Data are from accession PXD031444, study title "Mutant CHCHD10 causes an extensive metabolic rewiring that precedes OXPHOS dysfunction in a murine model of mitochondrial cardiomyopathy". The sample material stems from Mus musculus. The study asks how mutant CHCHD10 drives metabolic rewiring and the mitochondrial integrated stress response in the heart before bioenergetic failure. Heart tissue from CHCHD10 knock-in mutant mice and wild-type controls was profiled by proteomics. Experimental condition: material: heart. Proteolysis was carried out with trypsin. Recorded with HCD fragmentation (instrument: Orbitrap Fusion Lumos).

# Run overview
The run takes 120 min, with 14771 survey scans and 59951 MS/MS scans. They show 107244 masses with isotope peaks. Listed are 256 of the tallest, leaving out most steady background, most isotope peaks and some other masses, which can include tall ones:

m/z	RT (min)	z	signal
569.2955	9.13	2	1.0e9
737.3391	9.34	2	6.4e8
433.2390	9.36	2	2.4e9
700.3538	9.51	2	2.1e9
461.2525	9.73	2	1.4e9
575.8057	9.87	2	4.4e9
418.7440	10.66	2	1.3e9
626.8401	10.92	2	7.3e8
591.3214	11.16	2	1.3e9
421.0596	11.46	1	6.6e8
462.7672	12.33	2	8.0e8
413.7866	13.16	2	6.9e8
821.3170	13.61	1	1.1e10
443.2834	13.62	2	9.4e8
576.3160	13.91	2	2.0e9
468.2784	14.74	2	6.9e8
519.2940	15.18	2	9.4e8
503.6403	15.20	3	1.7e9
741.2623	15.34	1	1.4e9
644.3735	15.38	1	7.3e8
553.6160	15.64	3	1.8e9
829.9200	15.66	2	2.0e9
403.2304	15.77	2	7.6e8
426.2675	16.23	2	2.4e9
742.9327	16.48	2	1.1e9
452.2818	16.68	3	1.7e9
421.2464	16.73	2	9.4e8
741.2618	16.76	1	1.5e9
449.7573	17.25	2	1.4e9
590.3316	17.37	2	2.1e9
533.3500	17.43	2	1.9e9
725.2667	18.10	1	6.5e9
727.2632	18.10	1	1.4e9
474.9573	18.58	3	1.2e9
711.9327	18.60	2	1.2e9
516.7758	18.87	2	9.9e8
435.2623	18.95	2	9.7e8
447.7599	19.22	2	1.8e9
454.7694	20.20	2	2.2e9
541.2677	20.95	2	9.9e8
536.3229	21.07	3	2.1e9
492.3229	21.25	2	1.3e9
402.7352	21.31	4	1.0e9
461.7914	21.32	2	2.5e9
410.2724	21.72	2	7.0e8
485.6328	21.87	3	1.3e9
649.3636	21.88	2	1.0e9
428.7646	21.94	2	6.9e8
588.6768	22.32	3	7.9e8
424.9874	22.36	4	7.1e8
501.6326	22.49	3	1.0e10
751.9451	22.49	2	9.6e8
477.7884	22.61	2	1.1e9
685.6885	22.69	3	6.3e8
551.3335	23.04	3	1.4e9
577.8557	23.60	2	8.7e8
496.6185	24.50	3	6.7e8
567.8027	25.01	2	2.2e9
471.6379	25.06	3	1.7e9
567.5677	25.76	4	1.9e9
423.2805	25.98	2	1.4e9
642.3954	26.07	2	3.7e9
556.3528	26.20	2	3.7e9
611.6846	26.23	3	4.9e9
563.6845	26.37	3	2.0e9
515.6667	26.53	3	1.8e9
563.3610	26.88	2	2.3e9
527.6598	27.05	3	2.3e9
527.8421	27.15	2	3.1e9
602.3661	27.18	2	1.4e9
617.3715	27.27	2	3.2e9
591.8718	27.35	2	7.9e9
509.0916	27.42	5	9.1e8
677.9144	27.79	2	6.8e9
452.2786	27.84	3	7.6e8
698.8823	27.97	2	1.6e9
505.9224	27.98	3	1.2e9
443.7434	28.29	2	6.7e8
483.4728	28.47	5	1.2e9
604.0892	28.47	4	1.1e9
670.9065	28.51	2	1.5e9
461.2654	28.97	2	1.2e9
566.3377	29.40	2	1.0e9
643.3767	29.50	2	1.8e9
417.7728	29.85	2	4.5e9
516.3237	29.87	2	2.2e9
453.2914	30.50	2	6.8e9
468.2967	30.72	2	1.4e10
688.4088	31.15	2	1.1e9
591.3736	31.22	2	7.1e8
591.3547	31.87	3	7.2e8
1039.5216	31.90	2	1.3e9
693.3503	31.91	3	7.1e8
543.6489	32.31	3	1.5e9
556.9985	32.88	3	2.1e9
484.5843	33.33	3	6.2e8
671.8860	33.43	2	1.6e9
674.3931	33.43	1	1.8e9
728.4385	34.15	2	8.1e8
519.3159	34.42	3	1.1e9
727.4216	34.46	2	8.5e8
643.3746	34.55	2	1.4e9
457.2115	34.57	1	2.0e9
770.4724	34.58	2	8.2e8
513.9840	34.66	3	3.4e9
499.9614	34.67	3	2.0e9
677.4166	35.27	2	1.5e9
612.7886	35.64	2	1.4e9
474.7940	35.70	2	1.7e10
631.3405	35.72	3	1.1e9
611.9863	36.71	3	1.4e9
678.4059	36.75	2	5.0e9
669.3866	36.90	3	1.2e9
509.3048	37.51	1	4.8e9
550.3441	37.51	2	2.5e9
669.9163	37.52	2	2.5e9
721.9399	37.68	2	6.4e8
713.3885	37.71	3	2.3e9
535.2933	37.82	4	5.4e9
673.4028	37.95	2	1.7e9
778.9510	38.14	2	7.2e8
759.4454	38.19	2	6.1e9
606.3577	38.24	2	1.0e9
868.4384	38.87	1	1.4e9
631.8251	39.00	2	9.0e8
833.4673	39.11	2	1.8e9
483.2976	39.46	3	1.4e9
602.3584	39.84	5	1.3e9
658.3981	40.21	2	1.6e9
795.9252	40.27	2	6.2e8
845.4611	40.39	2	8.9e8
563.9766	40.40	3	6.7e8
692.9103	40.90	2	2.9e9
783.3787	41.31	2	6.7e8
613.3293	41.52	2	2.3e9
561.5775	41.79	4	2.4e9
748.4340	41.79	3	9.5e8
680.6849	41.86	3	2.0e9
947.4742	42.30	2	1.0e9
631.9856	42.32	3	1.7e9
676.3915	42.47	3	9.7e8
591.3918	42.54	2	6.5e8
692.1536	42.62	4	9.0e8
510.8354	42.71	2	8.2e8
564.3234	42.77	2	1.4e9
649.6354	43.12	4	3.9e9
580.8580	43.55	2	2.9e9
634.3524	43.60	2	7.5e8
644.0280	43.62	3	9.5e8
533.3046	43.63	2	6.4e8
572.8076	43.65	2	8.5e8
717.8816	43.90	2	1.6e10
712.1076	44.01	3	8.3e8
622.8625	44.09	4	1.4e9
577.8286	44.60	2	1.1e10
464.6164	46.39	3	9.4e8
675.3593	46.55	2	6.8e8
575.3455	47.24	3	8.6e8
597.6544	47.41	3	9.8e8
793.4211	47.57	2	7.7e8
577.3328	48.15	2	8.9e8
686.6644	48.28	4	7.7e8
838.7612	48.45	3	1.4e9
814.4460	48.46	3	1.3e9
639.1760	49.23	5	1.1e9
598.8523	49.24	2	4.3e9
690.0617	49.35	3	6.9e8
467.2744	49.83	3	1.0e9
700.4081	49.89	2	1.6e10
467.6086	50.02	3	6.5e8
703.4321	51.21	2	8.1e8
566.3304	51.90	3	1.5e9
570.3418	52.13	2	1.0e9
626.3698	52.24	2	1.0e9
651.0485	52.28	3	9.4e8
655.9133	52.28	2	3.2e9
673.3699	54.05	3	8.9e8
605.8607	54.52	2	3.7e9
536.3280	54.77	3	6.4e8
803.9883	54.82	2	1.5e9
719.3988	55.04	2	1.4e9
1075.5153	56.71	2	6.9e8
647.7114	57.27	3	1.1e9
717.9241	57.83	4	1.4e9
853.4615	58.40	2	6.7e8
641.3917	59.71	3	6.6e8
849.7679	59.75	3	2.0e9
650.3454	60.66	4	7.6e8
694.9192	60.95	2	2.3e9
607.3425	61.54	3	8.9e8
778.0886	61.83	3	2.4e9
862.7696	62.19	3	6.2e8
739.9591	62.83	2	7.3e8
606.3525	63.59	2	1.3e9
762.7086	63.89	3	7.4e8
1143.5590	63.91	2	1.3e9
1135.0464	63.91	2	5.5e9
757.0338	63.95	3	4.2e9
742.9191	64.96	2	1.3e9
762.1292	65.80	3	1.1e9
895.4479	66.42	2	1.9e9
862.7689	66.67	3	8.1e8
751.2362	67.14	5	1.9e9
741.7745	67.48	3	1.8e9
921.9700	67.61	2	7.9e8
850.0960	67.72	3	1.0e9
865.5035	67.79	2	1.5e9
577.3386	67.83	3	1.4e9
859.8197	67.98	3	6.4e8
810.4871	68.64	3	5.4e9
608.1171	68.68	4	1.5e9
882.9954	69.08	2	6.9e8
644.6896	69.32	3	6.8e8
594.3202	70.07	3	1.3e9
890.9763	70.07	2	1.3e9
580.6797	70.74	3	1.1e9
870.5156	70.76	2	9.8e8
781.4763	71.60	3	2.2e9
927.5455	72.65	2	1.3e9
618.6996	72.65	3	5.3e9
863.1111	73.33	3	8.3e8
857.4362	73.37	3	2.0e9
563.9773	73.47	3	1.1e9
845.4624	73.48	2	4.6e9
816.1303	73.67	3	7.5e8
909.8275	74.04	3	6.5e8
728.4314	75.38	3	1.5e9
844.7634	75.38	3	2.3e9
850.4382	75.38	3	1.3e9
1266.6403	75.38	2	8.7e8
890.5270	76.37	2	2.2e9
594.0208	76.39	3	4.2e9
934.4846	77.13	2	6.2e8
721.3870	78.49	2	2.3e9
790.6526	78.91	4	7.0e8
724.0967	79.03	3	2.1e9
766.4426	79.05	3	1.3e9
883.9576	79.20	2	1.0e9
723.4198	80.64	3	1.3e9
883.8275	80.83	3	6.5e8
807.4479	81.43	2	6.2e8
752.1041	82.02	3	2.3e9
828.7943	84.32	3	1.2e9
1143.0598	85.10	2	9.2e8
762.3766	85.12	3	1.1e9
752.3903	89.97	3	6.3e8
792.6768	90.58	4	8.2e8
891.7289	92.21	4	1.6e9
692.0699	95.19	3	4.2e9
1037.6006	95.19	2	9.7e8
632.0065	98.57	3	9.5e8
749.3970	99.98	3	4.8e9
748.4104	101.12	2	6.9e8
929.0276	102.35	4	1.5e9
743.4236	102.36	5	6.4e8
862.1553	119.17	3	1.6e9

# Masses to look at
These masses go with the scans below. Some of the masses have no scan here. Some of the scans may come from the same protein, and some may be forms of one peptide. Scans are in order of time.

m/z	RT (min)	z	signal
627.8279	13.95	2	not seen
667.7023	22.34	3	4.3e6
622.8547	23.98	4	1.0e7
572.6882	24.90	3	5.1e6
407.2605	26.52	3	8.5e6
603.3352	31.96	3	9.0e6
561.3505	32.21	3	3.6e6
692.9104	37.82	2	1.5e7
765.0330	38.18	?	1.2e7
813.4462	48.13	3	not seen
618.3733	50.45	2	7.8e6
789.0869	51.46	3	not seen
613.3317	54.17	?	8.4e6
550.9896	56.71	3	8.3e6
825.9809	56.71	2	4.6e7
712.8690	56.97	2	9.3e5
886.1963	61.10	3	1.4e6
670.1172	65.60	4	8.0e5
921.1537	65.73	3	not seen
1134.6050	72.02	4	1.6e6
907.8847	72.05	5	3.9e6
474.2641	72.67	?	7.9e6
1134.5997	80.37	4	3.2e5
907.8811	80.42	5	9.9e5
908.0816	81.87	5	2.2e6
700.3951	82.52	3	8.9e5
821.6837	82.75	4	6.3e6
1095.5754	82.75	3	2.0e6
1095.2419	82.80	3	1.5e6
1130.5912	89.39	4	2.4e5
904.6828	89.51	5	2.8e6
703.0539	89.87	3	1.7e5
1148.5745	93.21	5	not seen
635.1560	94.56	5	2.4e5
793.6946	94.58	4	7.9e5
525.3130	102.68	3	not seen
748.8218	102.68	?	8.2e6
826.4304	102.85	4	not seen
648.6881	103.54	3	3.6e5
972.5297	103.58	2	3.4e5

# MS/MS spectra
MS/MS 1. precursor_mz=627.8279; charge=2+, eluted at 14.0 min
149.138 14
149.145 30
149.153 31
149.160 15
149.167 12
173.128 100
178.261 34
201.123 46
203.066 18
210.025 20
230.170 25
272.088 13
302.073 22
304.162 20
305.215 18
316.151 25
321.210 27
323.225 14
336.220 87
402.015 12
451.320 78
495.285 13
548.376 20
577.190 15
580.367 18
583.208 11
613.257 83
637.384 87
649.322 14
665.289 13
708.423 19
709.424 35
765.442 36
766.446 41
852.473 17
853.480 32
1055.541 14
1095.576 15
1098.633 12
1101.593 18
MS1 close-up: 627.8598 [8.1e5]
What it could be:
* SLDSSGAGEK[TMTpro] [confident]
From: Bcl-2-like protein 13 (Bcl2l13, P59017)
Annotated peaks: a2 at 173.128; y3 at 637.384; y1 at 451.320; b2 at 201.123; y5 at 765.442; b3 at 316.151; y4 at 708.423; whole tag at 305.215; y2 at 580.367; y6 at 852.473

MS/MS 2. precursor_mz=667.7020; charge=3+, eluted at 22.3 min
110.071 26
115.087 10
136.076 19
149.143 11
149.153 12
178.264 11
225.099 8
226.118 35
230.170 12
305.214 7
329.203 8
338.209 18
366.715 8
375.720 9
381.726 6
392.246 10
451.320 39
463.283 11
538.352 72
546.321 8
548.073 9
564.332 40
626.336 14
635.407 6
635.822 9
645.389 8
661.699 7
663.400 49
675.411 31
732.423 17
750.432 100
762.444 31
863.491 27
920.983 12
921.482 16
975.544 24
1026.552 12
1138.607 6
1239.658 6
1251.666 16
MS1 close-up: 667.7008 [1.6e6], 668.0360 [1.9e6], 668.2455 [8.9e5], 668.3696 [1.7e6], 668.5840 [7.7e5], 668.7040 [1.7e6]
What it could be:
* [TMTpro]-SATVSPQYTSHSK[TMTpro] [confident]
From: Sorbin and SH3 domain containing 1 (Sorbs1, A0A5F8MPJ2)
Annotated peaks: b5 at 750.432; y2 at 538.352; b4 at 663.400; b3 at 564.332; y1 at 451.320; PQ internal at 226.118; y3 at 675.411; y4 at 762.444; y5 at 863.491; imm(H) at 110.071; b7 at 975.544; imm(Y) at 136.076; y3++ at 338.209; b5-H2O at 732.423; y8 at 1251.666; y8++ at 626.336; y6 at 1026.552; b2 at 463.283; b1 at 392.246; b4-H2O at 645.389; y3-H2O++ at 329.203; b3-H2O at 546.321; SH internal at 225.099; p-H2O+++ at 661.699; whole tag at 305.214; y4++ at 381.726; b9 at 1239.658; a4 at 635.407; b8 at 1138.607

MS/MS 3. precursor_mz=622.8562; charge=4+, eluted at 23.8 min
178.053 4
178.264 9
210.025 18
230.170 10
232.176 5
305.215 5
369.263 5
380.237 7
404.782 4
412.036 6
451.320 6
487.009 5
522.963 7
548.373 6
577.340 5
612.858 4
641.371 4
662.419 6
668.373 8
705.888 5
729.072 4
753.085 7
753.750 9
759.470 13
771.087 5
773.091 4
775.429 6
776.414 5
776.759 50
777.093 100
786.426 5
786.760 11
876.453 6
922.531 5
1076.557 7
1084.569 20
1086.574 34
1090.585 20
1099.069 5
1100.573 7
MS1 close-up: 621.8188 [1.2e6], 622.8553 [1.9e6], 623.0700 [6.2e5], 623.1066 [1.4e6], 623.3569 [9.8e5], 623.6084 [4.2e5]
What it could be:
* [TMTpro]-K[TMTpro]AESEAGERYPGGPK[TMTpro] [confident]
From: Sorbin and SH3 domain containing 1 (Sorbs1, A0A5F8MPJ2)
Annotated peaks: y5 at 759.470; y10++ at 668.373; b9+++ at 522.963; y5++ at 380.237; y14++ at 876.453; b9-NH3++ at 775.429; y2 at 548.373; y4 at 662.419; y1 at 451.320; y12++ at 776.414; whole tag at 305.215; b1++ at 369.263; b8++ at 705.888; b5++ at 577.340; y6 at 922.531; b2++ at 404.782; b6++ at 612.858; b7++ at 641.371

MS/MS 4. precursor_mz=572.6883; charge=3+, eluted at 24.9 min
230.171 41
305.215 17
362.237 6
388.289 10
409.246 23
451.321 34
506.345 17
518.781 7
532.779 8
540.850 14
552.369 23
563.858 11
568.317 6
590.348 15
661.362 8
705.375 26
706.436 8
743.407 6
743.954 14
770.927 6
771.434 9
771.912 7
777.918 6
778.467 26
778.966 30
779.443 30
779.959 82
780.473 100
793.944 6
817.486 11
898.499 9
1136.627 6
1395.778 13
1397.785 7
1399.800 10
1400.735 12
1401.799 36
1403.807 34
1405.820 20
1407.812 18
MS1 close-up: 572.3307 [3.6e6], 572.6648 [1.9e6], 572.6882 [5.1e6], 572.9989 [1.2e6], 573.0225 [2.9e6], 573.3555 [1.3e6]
What it could be:
* [TMTpro]-GIDDQK[TMTpro]K[TMTpro] [fairly confident]
From: Spliceosome-associated protein CWC15 homolog (Cwc15, Q9JHS9)
Annotated peaks: y1 at 451.321; b4 at 705.375; whole tag at 305.215; y3++ at 506.345; b3 at 590.348; y4++ at 563.858; b1 at 362.237

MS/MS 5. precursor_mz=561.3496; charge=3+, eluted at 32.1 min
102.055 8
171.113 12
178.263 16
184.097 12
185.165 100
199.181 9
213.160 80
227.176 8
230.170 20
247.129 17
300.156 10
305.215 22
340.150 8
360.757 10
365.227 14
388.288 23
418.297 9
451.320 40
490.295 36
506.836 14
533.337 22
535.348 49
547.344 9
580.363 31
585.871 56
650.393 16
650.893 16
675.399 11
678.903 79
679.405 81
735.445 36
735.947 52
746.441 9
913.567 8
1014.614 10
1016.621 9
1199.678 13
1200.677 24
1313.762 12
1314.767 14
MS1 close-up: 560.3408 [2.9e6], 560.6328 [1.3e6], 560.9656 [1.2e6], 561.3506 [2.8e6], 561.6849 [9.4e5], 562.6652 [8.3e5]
What it could be:
* VLLGETGK[TMTpro]EK[TMTpro] [confident]
From: Small ribosomal subunit protein uS17 (Rps11, P62281)
Annotated peaks: a2 at 185.165; y7++ iso1 at 679.405; b2 at 213.160; y7++ at 678.903; y5++ at 585.871; y8++ iso1 at 735.947; y4++ at 535.348; y1 at 451.320; y8++ at 735.445; y2 at 580.363; whole tag at 305.215; y6++ iso1 at 650.893; y6++ at 650.393; y3++ at 506.836; LG internal at 171.113; LGE internal at 300.156; LL-CO internal at 199.181; imm(E) at 102.055; LL internal at 227.176

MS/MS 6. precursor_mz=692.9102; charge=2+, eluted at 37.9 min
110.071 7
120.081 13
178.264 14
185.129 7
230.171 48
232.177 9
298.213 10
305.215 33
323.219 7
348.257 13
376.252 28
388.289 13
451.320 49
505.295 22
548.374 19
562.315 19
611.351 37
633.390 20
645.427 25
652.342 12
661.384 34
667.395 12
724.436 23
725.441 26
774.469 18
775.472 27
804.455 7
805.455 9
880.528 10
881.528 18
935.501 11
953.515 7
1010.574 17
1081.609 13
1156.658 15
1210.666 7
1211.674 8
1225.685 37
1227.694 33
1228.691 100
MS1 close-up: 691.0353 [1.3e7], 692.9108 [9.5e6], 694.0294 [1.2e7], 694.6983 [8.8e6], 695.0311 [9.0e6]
What it could be:
* [TMTpro]-AEGVIC[Carbamidomethyl]K[TMTpro] [confident]
From: Retinol-binding protein 1 (Rbp1, Q00915)
Annotated peaks: y1 at 451.320; y2 at 611.351; b4 at 661.384; whole tag at 305.215; b1 at 376.252; y3 at 724.436; b2 at 505.295; a4 at 633.390; b3 at 562.315; b5 at 774.469; a1 at 348.257; y5 at 880.528

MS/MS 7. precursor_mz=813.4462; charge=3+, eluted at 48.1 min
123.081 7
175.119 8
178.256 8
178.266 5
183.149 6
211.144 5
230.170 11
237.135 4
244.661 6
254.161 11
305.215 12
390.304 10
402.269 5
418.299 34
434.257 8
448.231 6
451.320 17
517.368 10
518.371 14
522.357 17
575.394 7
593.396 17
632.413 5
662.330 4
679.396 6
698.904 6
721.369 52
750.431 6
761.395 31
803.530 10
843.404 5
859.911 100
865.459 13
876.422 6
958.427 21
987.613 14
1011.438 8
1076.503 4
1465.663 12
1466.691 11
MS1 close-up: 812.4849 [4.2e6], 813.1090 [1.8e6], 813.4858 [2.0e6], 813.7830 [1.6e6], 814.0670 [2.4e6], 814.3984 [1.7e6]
What it could be:
* [TMTpro]-LSSSADTNGNAQPSPLAAK[TMTpro] with an M+1 precursor [leaning]
* [TMTpro]-LSSSADTN[Deamidated]GNAQPSPLAAK[TMTpro] [doubtful]
A deamidated peptide is hard to tell from a heavier isotope of the unmodified one.
From: Sorbin and SH3 domain containing 1 (Sorbs1, A0A5F8MPJ2)
Annotated peaks (best match): b1 at 418.299; y3 at 593.396; y1 at 451.320; y2 at 522.357; y7 at 987.613; b6 at 865.459; whole tag at 305.215; y5 at 803.530; a1 at 390.304; b4 at 679.396; b5 at 750.431; y5++ at 402.269

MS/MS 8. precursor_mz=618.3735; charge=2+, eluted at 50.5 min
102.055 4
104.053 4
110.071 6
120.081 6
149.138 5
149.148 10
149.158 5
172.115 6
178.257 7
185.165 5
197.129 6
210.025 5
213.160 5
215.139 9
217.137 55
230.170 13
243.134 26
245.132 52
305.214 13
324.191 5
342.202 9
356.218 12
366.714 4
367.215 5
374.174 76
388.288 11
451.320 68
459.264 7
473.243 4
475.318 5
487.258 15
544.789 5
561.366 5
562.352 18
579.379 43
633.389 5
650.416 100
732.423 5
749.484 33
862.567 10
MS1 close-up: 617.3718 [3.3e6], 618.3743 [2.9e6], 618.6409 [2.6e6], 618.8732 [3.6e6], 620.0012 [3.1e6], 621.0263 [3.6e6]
What it could be:
* MLELVAQK[TMTpro] [confident]
From: UBX domain-containing protein 1 (Ubxn1, Q922Y1)
Annotated peaks: y3 at 650.416; b3 at 374.174; y1 at 451.320; a2 at 217.137; b2 at 245.132; y2 at 579.379; y4 at 749.484; LE internal at 243.134; y2-NH3 at 562.352; b4 at 487.258; whole tag at 305.214; LEL internal at 356.218; y5 at 862.567; ELV internal at 342.202; LE-CO internal at 215.139; a4 at 459.264; y3-NH3 at 633.389; y2-H2O at 561.366; LV internal at 213.160; LV-CO internal at 185.165; ELV-H2O internal at 324.191; imm(M) at 104.053; imm(E) at 102.055

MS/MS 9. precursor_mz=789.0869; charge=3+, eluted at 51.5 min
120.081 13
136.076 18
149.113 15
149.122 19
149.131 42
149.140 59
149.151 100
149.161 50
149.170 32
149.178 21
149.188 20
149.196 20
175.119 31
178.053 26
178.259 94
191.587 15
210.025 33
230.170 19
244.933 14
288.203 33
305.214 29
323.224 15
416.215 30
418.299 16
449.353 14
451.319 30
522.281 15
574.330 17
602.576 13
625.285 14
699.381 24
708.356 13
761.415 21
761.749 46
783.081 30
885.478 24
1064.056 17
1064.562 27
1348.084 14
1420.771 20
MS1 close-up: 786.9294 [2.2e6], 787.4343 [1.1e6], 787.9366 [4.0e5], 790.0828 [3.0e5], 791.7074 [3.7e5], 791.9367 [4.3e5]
What it could be: not identified

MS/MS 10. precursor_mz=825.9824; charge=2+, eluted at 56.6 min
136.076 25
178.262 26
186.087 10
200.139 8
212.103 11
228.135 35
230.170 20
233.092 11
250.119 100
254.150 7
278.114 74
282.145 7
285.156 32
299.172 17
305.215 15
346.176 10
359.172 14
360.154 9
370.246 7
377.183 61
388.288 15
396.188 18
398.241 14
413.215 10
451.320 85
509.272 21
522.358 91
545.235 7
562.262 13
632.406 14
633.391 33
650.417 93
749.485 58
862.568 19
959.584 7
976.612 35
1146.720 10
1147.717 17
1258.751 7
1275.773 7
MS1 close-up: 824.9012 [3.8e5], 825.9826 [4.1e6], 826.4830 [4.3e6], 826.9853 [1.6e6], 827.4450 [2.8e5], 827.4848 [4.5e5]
What it could be:
* NYVQGINLVQAK[TMTpro] [confident]
From: Large ribosomal subunit protein bL12m (Mrpl12, Q9DB15)
Annotated peaks: a2 at 250.119; y3 at 650.417; y2 at 522.358; y1 at 451.320; b2 at 278.114; b3 at 377.183; y4 at 749.485; y6 at 976.612; VQ internal at 228.135; y3-NH3 at 633.391; VQG internal at 285.156; imm(Y) at 136.076; y5 at 862.568; QGI internal at 299.172; whole tag at 305.215; b3-H2O at 359.172; y3-H2O at 632.406; VQGI internal at 398.241; b5 at 562.262; QGIN internal at 413.215; y8 at 1146.720; QG internal at 186.087; b3-NH3 at 360.154; VQ-CO internal at 200.139; b5-NH3 at 545.235; y6-NH3 at 959.584

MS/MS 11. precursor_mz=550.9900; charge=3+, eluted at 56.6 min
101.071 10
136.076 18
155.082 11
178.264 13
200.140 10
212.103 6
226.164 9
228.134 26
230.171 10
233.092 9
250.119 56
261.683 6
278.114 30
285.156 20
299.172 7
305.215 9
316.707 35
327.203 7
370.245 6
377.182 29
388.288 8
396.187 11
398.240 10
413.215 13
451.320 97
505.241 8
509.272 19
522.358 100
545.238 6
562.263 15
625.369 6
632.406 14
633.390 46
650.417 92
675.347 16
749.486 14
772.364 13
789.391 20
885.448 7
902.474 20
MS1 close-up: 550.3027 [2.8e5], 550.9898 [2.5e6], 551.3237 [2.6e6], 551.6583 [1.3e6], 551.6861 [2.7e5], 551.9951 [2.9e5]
Same neutral mass as scan 10, in a different charge state and at about the same time. Shared peaks include scan 10's b2, b3, b5, y1, y2, y3 and y4.
What it could be:
* NYVQGINLVQAK[TMTpro] [confident]
From: Large ribosomal subunit protein bL12m (Mrpl12, Q9DB15)
Annotated peaks: y2 at 522.358; y1 at 451.320; y3 at 650.417; a2 at 250.119; y3-NH3 at 633.390; b2 at 278.114; b3 at 377.182; VQ internal at 228.134; VQG internal at 285.156; b8 at 902.474; b7 at 789.391; imm(Y) at 136.076; b6 at 675.347; b5 at 562.263; y3-H2O at 632.406; y4 at 749.486; QGIN internal at 413.215; b7-NH3 at 772.364; VQGI internal at 398.240; VQ-CO internal at 200.140; imm(Q) at 101.071; whole tag at 305.215; y1++ at 226.164; b4 at 505.241; b8-NH3 at 885.448; QGI internal at 299.172; NLV internal at 327.203; b5-NH3 at 545.238; y2++ at 261.683

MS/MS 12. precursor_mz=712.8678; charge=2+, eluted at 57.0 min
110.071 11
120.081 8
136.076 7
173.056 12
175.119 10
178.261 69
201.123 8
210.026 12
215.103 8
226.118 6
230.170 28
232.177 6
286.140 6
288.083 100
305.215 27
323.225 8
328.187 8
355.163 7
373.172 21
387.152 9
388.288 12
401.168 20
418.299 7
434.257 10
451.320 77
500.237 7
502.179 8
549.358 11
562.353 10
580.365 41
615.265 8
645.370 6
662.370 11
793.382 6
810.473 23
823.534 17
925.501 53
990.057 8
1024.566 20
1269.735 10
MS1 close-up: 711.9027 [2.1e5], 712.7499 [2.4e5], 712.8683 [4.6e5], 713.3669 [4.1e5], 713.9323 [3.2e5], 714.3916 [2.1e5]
What it could be:
* DGDIVDVMEK[TMTpro] [confident]
From: Sorbin and SH3 domain containing 1 (Sorbs1, A0A5F8MPJ2)
Annotated peaks: b3 at 288.083; y1 at 451.320; y5 at 925.501; y2 at 580.365; whole tag at 305.215; y4 at 810.473; a4 at 373.172; y6 at 1024.566; b4 at 401.168; b2 at 173.056; y2-H2O at 562.353; b6 at 615.265; VD internal at 215.103; DIV internal at 328.187; b5 at 500.237; GDI internal at 286.140

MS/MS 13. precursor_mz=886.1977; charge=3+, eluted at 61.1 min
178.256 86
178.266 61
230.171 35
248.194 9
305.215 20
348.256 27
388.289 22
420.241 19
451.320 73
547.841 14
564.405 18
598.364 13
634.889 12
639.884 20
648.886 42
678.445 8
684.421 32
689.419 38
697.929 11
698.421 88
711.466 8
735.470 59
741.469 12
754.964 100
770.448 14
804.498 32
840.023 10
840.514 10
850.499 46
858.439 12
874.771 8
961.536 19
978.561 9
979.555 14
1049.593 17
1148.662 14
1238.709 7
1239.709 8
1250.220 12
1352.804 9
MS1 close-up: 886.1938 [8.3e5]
What it could be:
* [TMTpro]-DIK[TMTpro]ETTVLVAQN[Deamidated]GNIK[TMTpro] [confident]
From: Versican core protein (Vcan, Q62059)
Annotated peaks: b8++ at 754.964; b7++ at 698.421; y1 at 451.320; y4 at 735.470; y5 at 850.499; b6++ at 648.886; b7-H2O++ at 689.419; b9++ at 804.498; whole tag at 305.215; b6-H2O++ at 639.884; y6-NH3 at 961.536; b1 at 420.241; y2 at 564.405; y7 at 1049.593; y8 at 1148.662; b4++ at 547.841; b5++ at 598.364; b10++ at 840.023; y6 at 978.561; y3 at 678.445

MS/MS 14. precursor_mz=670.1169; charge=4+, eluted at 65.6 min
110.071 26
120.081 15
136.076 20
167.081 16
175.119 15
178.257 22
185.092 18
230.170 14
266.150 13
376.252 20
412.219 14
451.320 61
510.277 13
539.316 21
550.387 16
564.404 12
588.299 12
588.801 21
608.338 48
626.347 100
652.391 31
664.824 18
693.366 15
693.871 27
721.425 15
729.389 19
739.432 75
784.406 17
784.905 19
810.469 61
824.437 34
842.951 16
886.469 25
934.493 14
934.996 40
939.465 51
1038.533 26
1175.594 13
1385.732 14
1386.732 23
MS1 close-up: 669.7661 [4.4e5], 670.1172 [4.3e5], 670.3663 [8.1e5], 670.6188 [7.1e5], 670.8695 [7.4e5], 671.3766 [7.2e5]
What it could be:
* [TMTpro]-AYSLAPSVQAPLHVN[Deamidated]GDGGIHIR [confident]
From: Sorbin and SH3 domain containing 1 (Sorbs1, A0A5F8MPJ2)
Annotated peaks: b3 at 626.347; b4 at 739.432; b5 at 810.469; y9 at 939.465; b3-H2O at 608.338; y8 at 824.437; y6 at 652.391; imm(H) at 110.071; y10 at 1038.533; y13 iso1 at 1386.732; b2 at 539.316; imm(Y) at 136.076; b1 at 376.252; y15-NH3++ iso1 at 784.905; PS internal at 185.092; y15-NH3++ at 784.406; PS-H2O internal at 167.081; b4-H2O at 721.425; y13++ at 693.366; y1 at 175.119; y18++ at 934.493; y13 at 1385.732; PSVQ internal at 412.219; y11 at 1175.594; y11++ at 588.299

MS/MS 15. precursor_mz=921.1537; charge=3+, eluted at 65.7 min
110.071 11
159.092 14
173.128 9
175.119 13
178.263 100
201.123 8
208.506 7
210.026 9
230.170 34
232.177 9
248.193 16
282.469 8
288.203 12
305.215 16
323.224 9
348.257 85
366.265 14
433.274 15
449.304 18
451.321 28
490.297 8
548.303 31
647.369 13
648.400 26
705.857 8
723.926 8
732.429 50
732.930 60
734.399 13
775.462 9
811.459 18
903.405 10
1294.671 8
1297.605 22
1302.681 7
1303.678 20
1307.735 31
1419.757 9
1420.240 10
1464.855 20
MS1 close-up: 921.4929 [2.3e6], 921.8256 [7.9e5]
What it could be:
* [TMTpro]-QDVSWFDDPK[TMTpro]NTTGALTTR with an M+1 precursor [fairly confident]
From: ATP-dependent translocase ABCB1 (Abcb1a, P21447)
Annotated peaks: y11++ iso1 at 732.930; y11++ at 732.429; b2 at 548.303; K[TMTpro]NT internal at 648.400; b8 at 1297.605; whole tag at 305.215; b1 at 433.274; imm(W) at 159.092; b3 at 647.369; b4 at 734.399; y1 at 175.119; y4 at 490.297

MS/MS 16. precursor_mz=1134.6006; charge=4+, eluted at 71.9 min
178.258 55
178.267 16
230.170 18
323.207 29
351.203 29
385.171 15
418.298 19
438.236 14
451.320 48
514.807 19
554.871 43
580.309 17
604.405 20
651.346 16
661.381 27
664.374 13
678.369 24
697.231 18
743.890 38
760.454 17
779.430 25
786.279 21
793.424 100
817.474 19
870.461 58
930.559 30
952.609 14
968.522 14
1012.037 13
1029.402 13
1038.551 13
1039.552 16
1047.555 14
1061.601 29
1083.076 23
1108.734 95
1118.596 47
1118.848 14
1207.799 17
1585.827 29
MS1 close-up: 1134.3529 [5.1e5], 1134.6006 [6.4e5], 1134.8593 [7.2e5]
What it could be:
* [TMTpro]-IQDVGLMPM[Oxidation]GGMVPGPVSAAAPASEAAEEEDVPK[TMTpro]QK[TMTpro] [tentative]
* [TMTpro]-IQDVGLMPMGGM[Oxidation]VPGPVSAAAPASEAAEEEDVPK[TMTpro]QK[TMTpro] [tentative]
The fragments leave the site open.
From: Large ribosomal subunit protein bL12m (Mrpl12, Q9DB15)
Annotated peaks (best match): y17+++ at 793.424; y4 at 1108.734; y1 at 451.320; y15++ at 1118.596; y4++ at 554.871; b6 at 930.559; b7 at 1061.601; VPGP internal at 351.203; b3 at 661.381; y5++ at 604.405; b5 at 817.474; b1 at 418.298; b4 at 760.454; y5 at 1207.799; y25+++ at 1039.552; PASE internal at 385.171; PGPVS internal at 438.236

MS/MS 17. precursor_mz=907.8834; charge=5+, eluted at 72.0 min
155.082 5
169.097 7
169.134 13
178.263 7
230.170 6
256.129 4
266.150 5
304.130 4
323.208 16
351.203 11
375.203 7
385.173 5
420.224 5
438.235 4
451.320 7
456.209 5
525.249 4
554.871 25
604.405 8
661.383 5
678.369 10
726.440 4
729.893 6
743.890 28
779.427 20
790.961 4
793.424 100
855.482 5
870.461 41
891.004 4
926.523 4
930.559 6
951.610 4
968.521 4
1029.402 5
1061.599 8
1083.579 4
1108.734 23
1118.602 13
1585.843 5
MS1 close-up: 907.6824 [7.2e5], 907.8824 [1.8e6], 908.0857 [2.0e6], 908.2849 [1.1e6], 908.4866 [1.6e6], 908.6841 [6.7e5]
What it could be:
* [TMTpro]-IQDVGLMPM[Oxidation]GGMVPGPVSAAAPASEAAEEEDVPK[TMTpro]QK[TMTpro] [tentative]
* [TMTpro]-IQDVGLMPMGGM[Oxidation]VPGPVSAAAPASEAAEEEDVPK[TMTpro]QK[TMTpro] [tentative]
The fragments leave the site open.
From: Large ribosomal subunit protein bL12m (Mrpl12, Q9DB15)
Annotated peaks (best match): y17+++ at 793.424; y4++ at 554.871; y4 at 1108.734; y15++ at 1118.602; VPGP internal at 351.203; b7 at 1061.599; y5++ at 604.405; y1 at 451.320; AP internal at 169.097; b6 at 930.559; PASE internal at 385.173; b13-CH4SO at 1585.843; PG internal at 155.082; b3 at 661.383; y9++ at 855.482; PASEA internal at 456.209; y10++ at 891.004; y7++ at 726.440; PAS internal at 256.129; y8++ at 790.961; PGPVS internal at 438.235; y11++ at 926.523

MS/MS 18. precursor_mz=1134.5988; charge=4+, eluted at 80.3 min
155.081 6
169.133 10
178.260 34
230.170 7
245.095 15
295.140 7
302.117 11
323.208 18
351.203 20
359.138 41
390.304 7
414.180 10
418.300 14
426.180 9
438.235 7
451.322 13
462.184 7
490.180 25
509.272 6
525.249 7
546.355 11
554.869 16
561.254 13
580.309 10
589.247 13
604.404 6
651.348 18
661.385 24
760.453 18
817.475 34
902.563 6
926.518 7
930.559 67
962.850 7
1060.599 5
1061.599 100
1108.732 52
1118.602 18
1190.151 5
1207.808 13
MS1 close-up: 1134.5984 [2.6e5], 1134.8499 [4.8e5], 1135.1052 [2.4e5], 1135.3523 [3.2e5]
What it could be:
* [TMTpro]-IQDVGLMPMGGM[Oxidation]VPGPVSAAAPASEAAEEEDVPK[TMTpro]QK[TMTpro] [tentative]
* [TMTpro]-IQDVGLMPM[Oxidation]GGMVPGPVSAAAPASEAAEEEDVPK[TMTpro]QK[TMTpro] [tentative]
The fragments leave the site open.
From: Large ribosomal subunit protein bL12m (Mrpl12, Q9DB15)
Annotated peaks (best match): b7 at 1061.599; b6 at 930.559; y4 at 1108.732; b5 at 817.475; PMGGM[Oxidation] internal at 490.180; b3 at 661.385; VPGP internal at 351.203; b4 at 760.453; y15++ at 1118.602; y4++ at 554.869; b1 at 418.300; PMGGM[Oxidation]V internal at 589.247; y5 at 1207.808; y1 at 451.322; b2 at 546.355; a1 at 390.304; y11++ at 926.518; PGPVS internal at 438.235; y23+++ at 962.850; a6 at 902.563; PG internal at 155.081; PGPVSA internal at 509.272; y5++ at 604.404

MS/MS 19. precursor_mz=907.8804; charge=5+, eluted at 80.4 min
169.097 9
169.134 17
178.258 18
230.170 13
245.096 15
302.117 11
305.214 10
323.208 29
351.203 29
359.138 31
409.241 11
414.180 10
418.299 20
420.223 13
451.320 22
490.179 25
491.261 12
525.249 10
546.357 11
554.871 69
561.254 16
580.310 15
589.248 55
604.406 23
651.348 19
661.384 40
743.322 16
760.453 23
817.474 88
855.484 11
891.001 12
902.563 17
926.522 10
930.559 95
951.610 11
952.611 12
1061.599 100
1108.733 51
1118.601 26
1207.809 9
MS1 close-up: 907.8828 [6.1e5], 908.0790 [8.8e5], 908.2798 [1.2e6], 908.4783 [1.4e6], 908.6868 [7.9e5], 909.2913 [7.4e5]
What it could be:
* [TMTpro]-IQDVGLMPMGGM[Oxidation]VPGPVSAAAPASEAAEEEDVPK[TMTpro]QK[TMTpro] [tentative]
* [TMTpro]-IQDVGLMPM[Oxidation]GGMVPGPVSAAAPASEAAEEEDVPK[TMTpro]QK[TMTpro] [tentative]
The fragments leave the site open.
From: Large ribosomal subunit protein bL12m (Mrpl12, Q9DB15)
Annotated peaks (best match): b7 at 1061.599; b6 at 930.559; b5 at 817.474; y4++ at 554.871; PMGGM[Oxidation]V internal at 589.248; y4 at 1108.733; b3 at 661.384; VPGP internal at 351.203; y15++ at 1118.601; PMGGM[Oxidation] internal at 490.179; b4 at 760.453; y5++ at 604.406; y1 at 451.320; b1 at 418.299; a6 at 902.563; y10++ at 891.001; y9++ at 855.484; b2 at 546.357; whole tag at 305.214; y11++ at 926.522; y5 at 1207.809; AP internal at 169.097

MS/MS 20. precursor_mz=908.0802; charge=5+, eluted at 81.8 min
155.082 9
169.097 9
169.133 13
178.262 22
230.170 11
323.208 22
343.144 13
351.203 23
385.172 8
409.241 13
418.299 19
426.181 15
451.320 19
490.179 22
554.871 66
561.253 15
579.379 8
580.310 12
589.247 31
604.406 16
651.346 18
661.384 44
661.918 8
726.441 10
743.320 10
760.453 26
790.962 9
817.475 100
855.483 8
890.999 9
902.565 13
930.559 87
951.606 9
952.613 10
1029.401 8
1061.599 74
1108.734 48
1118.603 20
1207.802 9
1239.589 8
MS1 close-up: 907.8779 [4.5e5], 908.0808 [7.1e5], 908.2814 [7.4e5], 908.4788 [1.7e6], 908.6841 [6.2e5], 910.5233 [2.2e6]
What it could be:
* [TMTpro]-IQDVGLMPMGGMVP[Oxidation]GPVSAAAPASEAAEEEDVPK[TMTpro]QK[TMTpro] with an M+1 precursor [tentative]
* [TMTpro]-IQDVGLMPMGGM[Oxidation]VPGPVSAAAPASEAAEEEDVPK[TMTpro]QK[TMTpro] with an M+1 precursor [doubtful]
* [TMTpro]-IQDVGLMPM[Oxidation]GGMVPGPVSAAAPASEAAEEEDVPK[TMTpro]QK[TMTpro] with an M+1 precursor [doubtful]
The fragments leave the site open.
From: Large ribosomal subunit protein bL12m (Mrpl12, Q9DB15)
Annotated peaks (best match): b5 at 817.475; b6 at 930.559; b7 at 1061.599; y4++ at 554.871; y4 at 1108.734; b3 at 661.384; b4 at 760.453; y15++ at 1118.603; b1 at 418.299; y1 at 451.320; y5++ at 604.406; PMGG internal at 343.144; a6 at 902.565; y7++ at 726.441; y10++ at 890.999; y8++ at 790.962; GP internal at 155.082; y5 at 1207.802; AP internal at 169.097; y9++ at 855.483; y2 at 579.379; y6++ at 661.918; PASE internal at 385.172

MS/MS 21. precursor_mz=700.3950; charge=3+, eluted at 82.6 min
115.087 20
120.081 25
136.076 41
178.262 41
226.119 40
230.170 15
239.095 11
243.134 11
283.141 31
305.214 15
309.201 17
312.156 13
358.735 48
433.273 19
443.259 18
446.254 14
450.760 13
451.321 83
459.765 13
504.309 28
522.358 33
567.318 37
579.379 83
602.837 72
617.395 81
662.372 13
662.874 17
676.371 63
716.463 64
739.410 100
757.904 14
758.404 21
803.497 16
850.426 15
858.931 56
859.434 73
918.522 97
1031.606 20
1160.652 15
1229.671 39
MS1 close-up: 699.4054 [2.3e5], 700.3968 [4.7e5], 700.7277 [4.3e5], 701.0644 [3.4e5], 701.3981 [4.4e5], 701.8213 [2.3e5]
What it could be:
* [TMTpro]-QALVSDLESIC[Carbamidomethyl]GAK[TMTpro] [confident]
From: Tripartite motif-containing protein 3 (Trim3, Q9R1R2)
Annotated peaks: y4 at 739.410; b6 at 918.522; y1 at 451.321; y3 at 579.379; b3 at 617.395; b4 at 716.463; b9-H2O at 1229.671; y2 at 522.358; b2 at 504.309; b7 at 1031.606; b1 at 433.273; b5 at 803.497; b8 at 1160.652; whole tag at 305.214; LE internal at 243.134

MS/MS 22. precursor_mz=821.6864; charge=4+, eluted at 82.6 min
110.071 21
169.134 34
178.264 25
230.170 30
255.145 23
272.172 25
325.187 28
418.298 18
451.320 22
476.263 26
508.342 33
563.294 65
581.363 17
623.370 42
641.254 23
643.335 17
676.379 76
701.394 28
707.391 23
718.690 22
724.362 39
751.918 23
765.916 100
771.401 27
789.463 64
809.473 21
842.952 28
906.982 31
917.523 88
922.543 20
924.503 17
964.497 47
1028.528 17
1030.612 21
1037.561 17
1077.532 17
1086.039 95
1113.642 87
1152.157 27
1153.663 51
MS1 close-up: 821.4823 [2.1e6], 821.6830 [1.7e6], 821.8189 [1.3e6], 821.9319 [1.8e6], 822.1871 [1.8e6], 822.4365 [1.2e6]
What it could be:
* [TMTpro]-LYVELHRGEEPGQDQDPVQLLSGFPR [confident]
From: UBX domain-containing protein 1 (Ubxn1, Q922Y1)
Annotated peaks: b10++ at 765.916; b16++ at 1086.039; y8 at 917.523; y10 at 1113.642; y6 at 676.379; y5 at 563.294; y7 at 789.463; b14++ at 964.497; b16+++ at 724.362; b13++ at 906.982; b12++ at 842.952; b9++ at 701.394; PVQ internal at 325.187; y4 at 476.263; y2 at 272.172; PGQDQD internal at 641.254; y2-NH3 at 255.145; imm(H) at 110.071; b4 at 809.473; b1 at 418.298; b14+++ at 643.335; b16-NH3++ at 1077.532; b2 at 581.363; b15++ at 1028.528

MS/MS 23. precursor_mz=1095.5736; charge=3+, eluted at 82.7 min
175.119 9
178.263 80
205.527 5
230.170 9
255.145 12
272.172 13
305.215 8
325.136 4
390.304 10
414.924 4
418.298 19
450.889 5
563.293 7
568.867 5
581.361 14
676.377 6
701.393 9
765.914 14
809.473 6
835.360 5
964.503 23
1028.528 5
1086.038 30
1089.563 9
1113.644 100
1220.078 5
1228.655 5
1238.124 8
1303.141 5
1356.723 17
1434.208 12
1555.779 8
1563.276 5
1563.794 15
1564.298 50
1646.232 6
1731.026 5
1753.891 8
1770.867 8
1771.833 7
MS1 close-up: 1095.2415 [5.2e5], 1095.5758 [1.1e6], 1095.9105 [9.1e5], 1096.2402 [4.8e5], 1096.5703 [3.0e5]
What it could be:
* [TMTpro]-LYVELHRGEEPGQDQDPVQLLSGFPR with an M+1 precursor [fairly confident]
From: UBX domain-containing protein 1 (Ubxn1, Q922Y1)
Annotated peaks: y10 at 1113.644; b16++ at 1086.038; b14++ at 964.503; b1 at 418.298; y12 at 1356.723; b10++ at 765.914; b2 at 581.361; y2 at 272.172; y2-NH3 at 255.145; a1 at 390.304; b9++ at 701.393; p-NH3+++ at 1089.563; y1 at 175.119; y16 at 1753.891; y22++ at 1238.124; whole tag at 305.215; y5 at 563.293; b4 at 809.473; y6 at 676.377; b15++ at 1028.528

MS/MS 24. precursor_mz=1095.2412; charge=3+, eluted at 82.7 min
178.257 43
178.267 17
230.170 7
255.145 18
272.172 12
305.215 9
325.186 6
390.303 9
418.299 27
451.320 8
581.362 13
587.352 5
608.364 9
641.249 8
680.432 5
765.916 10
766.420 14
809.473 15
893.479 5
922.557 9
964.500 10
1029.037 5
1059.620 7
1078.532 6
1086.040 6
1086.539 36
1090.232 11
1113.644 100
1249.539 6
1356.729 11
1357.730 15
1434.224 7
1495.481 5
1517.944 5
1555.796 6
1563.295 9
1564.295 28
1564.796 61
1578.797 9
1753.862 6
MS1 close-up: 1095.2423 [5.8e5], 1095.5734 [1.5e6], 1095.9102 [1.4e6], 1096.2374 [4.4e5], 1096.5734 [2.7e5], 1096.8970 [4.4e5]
Same neutral mass as scan 22, at another charge and at about the same time. Shared peaks include that scan's b1, b2, b4, b10++, b14++, b16++, y2 and y10.
What it could be:
* [TMTpro]-LYVELHRGEEPGQDQDPVQLLSGFPR [fairly confident]
From: UBX domain-containing protein 1 (Ubxn1, Q922Y1)
Annotated peaks: y10 at 1113.644; b1 at 418.299; y2-NH3 at 255.145; b4 at 809.473; y12 iso1 at 1357.730; b10++ iso1 at 766.420; b2 at 581.362; y2 at 272.172; y12 at 1356.729; b14++ at 964.500; b10++ at 765.916; whole tag at 305.215; b7++ at 608.364; a1 at 390.303; b5 at 922.557; PGQDQD internal at 641.249; b6 at 1059.620; PVQ internal at 325.186; b16++ at 1086.040; b3 at 680.432

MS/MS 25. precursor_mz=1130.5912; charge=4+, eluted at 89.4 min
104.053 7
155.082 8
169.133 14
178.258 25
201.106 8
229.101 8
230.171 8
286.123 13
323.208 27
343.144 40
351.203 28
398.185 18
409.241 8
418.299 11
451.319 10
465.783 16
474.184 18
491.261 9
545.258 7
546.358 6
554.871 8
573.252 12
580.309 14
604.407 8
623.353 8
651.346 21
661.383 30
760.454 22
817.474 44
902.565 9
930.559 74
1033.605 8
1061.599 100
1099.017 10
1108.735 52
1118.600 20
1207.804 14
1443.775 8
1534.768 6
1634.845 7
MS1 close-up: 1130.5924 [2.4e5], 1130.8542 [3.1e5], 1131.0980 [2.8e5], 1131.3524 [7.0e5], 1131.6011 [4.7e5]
What it could be:
* [TMTpro]-IQDVGLMPMGGMVPGPVSAAAPASEAAEEEDVPK[TMTpro]QK[TMTpro] [fairly confident]
From: Large ribosomal subunit protein bL12m (Mrpl12, Q9DB15)
Annotated peaks: b7 at 1061.599; b6 at 930.559; y4 at 1108.735; b5 at 817.474; PMGG internal at 343.144; b3 at 661.383; VPGP internal at 351.203; b4 at 760.454; y15++ at 1118.600; PMGGM internal at 474.184; y5 at 1207.804; PMG internal at 286.123; PMGGMV internal at 573.252; b1 at 418.299; y1 at 451.319; a6 at 902.565; y4++ at 554.871; y23++ at 1443.775; MP-CO internal at 201.106; y5++ at 604.407; PG internal at 155.082; MP internal at 229.101; a7 at 1033.605; imm(M) at 104.053; b12 at 1534.768; b2 at 546.358

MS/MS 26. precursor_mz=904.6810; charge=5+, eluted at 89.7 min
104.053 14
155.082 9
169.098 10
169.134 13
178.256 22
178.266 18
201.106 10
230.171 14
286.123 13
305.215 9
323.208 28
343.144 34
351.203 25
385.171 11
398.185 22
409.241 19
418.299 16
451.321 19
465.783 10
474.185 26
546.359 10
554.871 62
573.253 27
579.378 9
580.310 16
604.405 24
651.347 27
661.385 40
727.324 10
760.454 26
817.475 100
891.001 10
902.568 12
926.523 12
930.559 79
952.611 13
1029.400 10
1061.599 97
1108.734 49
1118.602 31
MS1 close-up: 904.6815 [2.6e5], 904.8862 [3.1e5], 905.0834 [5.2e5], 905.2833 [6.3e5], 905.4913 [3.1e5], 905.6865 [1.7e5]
The same neutral mass as scan 25, at another charge and at about the same time. Recurring here: that scan's b5, b6, b7, y1, y4, y4++, y5++ and y15++.
What it could be:
* [TMTpro]-IQDVGLMPMGGMVPGPVSAAAPASEAAEEEDVPK[TMTpro]QK[TMTpro] [fairly confident]
From: Large ribosomal subunit protein bL12m (Mrpl12, Q9DB15)
Annotated peaks: b5 at 817.475; b7 at 1061.599; b6 at 930.559; y4++ at 554.871; y4 at 1108.734; b3 at 661.385; PMGG internal at 343.144; y15++ at 1118.602; PMGGMV internal at 573.253; PMGGM internal at 474.185; b4 at 760.454; VPGP internal at 351.203; y5++ at 604.405; y1 at 451.321; b1 at 418.299; imm(M) at 104.053; PMG internal at 286.123; y11++ at 926.523; a6 at 902.568; PASE internal at 385.171; y10++ at 891.001; AP internal at 169.098; b2 at 546.359; whole tag at 305.215; y2 at 579.378; PG internal at 155.082

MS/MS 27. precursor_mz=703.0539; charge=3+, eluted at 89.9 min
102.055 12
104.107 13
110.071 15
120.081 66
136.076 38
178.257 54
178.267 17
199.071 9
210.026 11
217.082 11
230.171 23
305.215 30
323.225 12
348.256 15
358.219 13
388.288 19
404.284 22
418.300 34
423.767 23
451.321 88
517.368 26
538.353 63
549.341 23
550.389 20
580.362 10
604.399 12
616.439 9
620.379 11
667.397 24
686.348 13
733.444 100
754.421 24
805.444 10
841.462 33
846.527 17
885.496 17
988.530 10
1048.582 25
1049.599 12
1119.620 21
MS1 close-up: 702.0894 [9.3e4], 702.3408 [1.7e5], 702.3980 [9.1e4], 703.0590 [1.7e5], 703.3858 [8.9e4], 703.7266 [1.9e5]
What it could be:
* [TMTpro]-VISELSDAFSSQ[Deamidated]SK[TMTpro] [confident]
From: Sorbin and SH3 domain containing 1 (Sorbs1, A0A5F8MPJ2)
Annotated peaks: b4 at 733.444; y1 at 451.321; imm(F) at 120.081; y2 at 538.353; y5 at 841.462; whole tag at 305.215; b2 at 517.368; b7 at 1048.582; y3 at 667.397; y4 at 754.421; b1 at 404.284; b8 at 1119.620; b5 at 846.527; imm(E) at 102.055; b3 at 604.399; SE internal at 217.082; y6 at 988.530; SE-H2O internal at 199.071

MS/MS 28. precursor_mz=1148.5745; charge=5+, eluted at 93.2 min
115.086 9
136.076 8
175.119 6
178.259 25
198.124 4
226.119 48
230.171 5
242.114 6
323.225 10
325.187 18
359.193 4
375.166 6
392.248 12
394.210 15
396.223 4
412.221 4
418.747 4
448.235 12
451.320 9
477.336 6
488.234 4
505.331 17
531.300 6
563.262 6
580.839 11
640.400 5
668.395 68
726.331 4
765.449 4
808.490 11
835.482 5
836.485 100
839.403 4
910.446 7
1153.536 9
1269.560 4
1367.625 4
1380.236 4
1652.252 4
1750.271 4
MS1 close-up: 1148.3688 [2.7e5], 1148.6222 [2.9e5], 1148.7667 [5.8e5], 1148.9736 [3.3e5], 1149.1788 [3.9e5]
What it could be: unassigned

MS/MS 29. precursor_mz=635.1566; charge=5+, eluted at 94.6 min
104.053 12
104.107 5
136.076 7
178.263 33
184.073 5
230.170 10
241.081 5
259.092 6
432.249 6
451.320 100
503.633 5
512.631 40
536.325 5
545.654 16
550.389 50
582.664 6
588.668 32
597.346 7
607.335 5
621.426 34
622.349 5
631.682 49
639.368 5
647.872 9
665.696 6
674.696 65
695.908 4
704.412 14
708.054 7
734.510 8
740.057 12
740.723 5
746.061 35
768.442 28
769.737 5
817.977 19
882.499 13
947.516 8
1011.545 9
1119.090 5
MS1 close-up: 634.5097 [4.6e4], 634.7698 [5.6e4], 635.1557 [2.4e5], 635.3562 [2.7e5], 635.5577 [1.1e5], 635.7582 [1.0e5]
What it could be:
* [TMTpro]-RPIAQWHTLQVEEEVDAMLAVK[TMTpro] [confident]
From: Synaptotagmin-1 (Syt1, P46096)
Annotated peaks: y1 at 451.320; b14+++ at 674.696; y2 at 550.389; b13+++ at 631.682; b10+++ at 512.631; b16+++ at 746.061; y3 at 621.426; b12+++ at 588.668; b10++ at 768.442; b11++ at 817.977; b11+++ at 545.654; b9++ at 704.412; b12++ at 882.499; imm(M) at 104.053; b14++ at 1011.545; b8++ at 647.872; y4 at 734.510; b7++ at 597.346; EE internal at 259.092; b8+++ at 432.249; EE-H2O internal at 241.081; b17+++ at 769.737

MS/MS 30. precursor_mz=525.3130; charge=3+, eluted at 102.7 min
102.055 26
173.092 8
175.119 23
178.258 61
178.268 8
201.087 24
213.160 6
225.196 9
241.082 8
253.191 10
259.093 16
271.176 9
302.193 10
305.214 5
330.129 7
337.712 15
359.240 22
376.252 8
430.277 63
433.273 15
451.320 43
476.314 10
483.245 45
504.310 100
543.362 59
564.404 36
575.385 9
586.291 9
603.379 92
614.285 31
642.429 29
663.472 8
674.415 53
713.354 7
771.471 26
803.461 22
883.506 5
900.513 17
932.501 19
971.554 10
What it could be:
* [TMTpro]-AGAVAEEVLAAIR [confident]
From: ATP-dependent translocase ABCB1 (Abcb1a, P21447) (or a close relative)
Annotated peaks: b3 at 504.310; b4 at 603.379; y4 at 430.277; y5 at 543.362; b5 at 674.415; y6 at 642.429; y7 at 771.471; imm(E) at 102.055; AE internal at 201.087; y1 at 175.119; y3 at 359.240; b6 at 803.461; b7 at 932.501; y8 at 900.513; EE internal at 259.093; b2 at 433.273; y9 at 971.554; a3 at 476.314; y2-NH3 at 271.176; a4 at 575.385; b1 at 376.252; AE-CO internal at 173.092; EE-H2O internal at 241.082; AEE internal at 330.129; VL internal at 213.160; whole tag at 305.214

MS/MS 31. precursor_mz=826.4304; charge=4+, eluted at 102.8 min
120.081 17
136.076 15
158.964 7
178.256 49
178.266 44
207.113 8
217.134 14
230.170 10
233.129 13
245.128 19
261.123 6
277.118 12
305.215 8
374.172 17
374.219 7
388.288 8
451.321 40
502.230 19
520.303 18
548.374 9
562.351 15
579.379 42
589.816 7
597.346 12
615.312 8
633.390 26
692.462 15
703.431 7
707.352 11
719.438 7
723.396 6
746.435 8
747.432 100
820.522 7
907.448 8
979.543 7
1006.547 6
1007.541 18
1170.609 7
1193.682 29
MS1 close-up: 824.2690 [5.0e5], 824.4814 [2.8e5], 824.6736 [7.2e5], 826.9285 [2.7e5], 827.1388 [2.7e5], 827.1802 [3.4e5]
What it could be:
* [TMTpro]-NTLNPYYNESFSFEVPFEQIQK[TMTpro] [fairly confident]
From: Synaptotagmin-1 (Syt1, P46096)
Annotated peaks: b4 at 747.432; y2 at 579.379; y1 at 451.321; y7 at 1193.682; b3 at 633.390; PFEQ internal at 502.230; PF internal at 245.128; b6 at 1007.541; b2 at 520.303; PFE internal at 374.172; imm(F) at 120.081; y2-NH3 at 562.351; y3 at 692.462; imm(Y) at 136.076; PF-CO internal at 217.134; PY-CO internal at 233.129; y7++ at 597.346; FE internal at 277.118; PFEQI internal at 615.312; whole tag at 305.215; y4 at 820.522; b7 at 1170.609; a4 at 719.438; PY internal at 261.123

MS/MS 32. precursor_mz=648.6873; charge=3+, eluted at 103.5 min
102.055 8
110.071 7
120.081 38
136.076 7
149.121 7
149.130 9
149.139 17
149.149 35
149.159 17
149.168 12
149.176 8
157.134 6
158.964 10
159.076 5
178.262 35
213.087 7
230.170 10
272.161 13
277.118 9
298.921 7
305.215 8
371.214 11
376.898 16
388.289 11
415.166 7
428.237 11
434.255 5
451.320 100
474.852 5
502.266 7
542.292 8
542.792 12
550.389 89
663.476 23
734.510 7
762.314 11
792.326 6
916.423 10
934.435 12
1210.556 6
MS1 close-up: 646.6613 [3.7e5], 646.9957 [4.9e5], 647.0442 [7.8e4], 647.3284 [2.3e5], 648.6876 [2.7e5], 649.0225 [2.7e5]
What it could be:
* TGLFTPDMAFEAIVK[TMTpro] [confident]
From: Dynamin-3 (Dnm3, Q8BZ98)
Annotated peaks: y1 at 451.320; y2 at 550.389; imm(F) at 120.081; y3 at 663.476; b3 at 272.161; b9 at 934.435; b9-H2O at 916.423; FE internal at 277.118; whole tag at 305.215; imm(E) at 102.055; y4 at 734.510; PD internal at 213.087; PDMA internal at 415.166; b5-H2O at 502.266; b11 at 1210.556; b2 at 159.076

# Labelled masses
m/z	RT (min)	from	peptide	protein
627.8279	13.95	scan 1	SLDSSGAGEK[TMTpro]	Bcl2l13
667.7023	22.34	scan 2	[TMTpro]-SATVSPQYTSHSK[TMTpro]	Sorbs1
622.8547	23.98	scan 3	[TMTpro]-K[TMTpro]AESEAGERYPGGPK[TMTpro]	Sorbs1
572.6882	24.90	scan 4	[TMTpro]-GIDDQK[TMTpro]K[TMTpro]	Cwc15
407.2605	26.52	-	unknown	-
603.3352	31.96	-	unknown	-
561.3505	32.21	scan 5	VLLGETGK[TMTpro]EK[TMTpro]	Rps11
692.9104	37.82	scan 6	[TMTpro]-AEGVIC[Carbamidomethyl]K[TMTpro]	Rbp1
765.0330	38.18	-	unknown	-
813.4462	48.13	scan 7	[TMTpro]-LSSSADTNGNAQPSPLAAK[TMTpro] with an M+1 precursor (uncertain)	Sorbs1
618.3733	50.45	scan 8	MLELVAQK[TMTpro]	Ubxn1
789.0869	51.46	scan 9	unknown	-
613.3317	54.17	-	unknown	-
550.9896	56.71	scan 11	NYVQGINLVQAK[TMTpro]	Mrpl12
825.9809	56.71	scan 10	NYVQGINLVQAK[TMTpro]	Mrpl12
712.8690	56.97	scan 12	DGDIVDVMEK[TMTpro]	Sorbs1
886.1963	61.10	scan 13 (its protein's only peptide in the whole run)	[TMTpro]-DIK[TMTpro]ETTVLVAQN[Deamidated]GNIK[TMTpro]	Vcan (rests on one peptide)
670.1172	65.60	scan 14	[TMTpro]-AYSLAPSVQAPLHVN[Deamidated]GDGGIHIR	Sorbs1
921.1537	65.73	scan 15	[TMTpro]-QDVSWFDDPK[TMTpro]NTTGALTTR with an M+1 precursor	Abcb1a
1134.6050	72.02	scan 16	[TMTpro]-IQDVGLMPM[Oxidation]GGMVPGPVSAAAPASEAAEEEDVPK[TMTpro]QK[TMTpro] (site uncertain)	Mrpl12
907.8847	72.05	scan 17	[TMTpro]-IQDVGLMPM[Oxidation]GGMVPGPVSAAAPASEAAEEEDVPK[TMTpro]QK[TMTpro] (site uncertain)	Mrpl12
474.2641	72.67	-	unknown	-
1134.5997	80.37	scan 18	[TMTpro]-IQDVGLMPMGGM[Oxidation]VPGPVSAAAPASEAAEEEDVPK[TMTpro]QK[TMTpro] (site uncertain)	Mrpl12
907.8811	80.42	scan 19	[TMTpro]-IQDVGLMPMGGM[Oxidation]VPGPVSAAAPASEAAEEEDVPK[TMTpro]QK[TMTpro] (site uncertain)	Mrpl12
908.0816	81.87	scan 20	[TMTpro]-IQDVGLMPMGGMVP[Oxidation]GPVSAAAPASEAAEEEDVPK[TMTpro]QK[TMTpro] with an M+1 precursor (site uncertain)	Mrpl12
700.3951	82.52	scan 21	[TMTpro]-QALVSDLESIC[Carbamidomethyl]GAK[TMTpro]	Trim3
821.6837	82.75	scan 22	[TMTpro]-LYVELHRGEEPGQDQDPVQLLSGFPR	Ubxn1
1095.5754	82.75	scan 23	[TMTpro]-LYVELHRGEEPGQDQDPVQLLSGFPR with an M+1 precursor	Ubxn1
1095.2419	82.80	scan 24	[TMTpro]-LYVELHRGEEPGQDQDPVQLLSGFPR	Ubxn1
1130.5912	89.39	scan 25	[TMTpro]-IQDVGLMPMGGMVPGPVSAAAPASEAAEEEDVPK[TMTpro]QK[TMTpro]	Mrpl12
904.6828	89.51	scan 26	[TMTpro]-IQDVGLMPMGGMVPGPVSAAAPASEAAEEEDVPK[TMTpro]QK[TMTpro]	Mrpl12
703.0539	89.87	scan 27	[TMTpro]-VISELSDAFSSQ[Deamidated]SK[TMTpro]	Sorbs1
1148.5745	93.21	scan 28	unknown	-
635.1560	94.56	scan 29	[TMTpro]-RPIAQWHTLQVEEEVDAMLAVK[TMTpro]	Syt1
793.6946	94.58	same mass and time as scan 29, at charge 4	[TMTpro]-RPIAQWHTLQVEEEVDAMLAVK[TMTpro]	Syt1
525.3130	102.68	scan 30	[TMTpro]-AGAVAEEVLAAIR	Abcb1a (or a close relative)
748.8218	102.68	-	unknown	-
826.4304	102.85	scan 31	[TMTpro]-NTLNPYYNESFSFEVPFEQIQK[TMTpro]	Syt1
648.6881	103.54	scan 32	TGLFTPDMAFEAIVK[TMTpro]	Dnm3
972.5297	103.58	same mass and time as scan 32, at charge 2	TGLFTPDMAFEAIVK[TMTpro]	Dnm3

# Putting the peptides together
- Scans 2, 3, 7, 12, 14 and 27: 6 peptides of Sorbin and SH3 domain containing 1 (Sorbs1, A0A5F8MPJ2). These scans cover residues 74-92, 853-865, 965-987, 1002-1015, 1028-1042 and 1151-1160 of its 1189 residues.
- Scans 8, 22, 23 and 24: 2 peptides of UBX domain-containing protein 1 (Ubxn1, Q922Y1). These scans cover residues 98-105 and 241-266 of its 297 residues.
- Scans 10, 11, 16, 17, 18, 19, 20, 25 and 26: 2 peptides of Large ribosomal subunit protein bL12m (Mrpl12, Q9DB15). These scans cover residues 93-128 and 154-165 of its 201 residues.
- Scans 15 and 30: 2 peptides of ATP-dependent translocase ABCB1 (Abcb1a, P21447). These scans cover residues 246-258 and 795-813 of its 1276 residues. 1 of the peptides could also come from a close relative.
- Scans 29 and 31: 2 peptides of Synaptotagmin-1 (Syt1, P46096). These scans cover residues 333-354 and 399-420 of its 421 residues.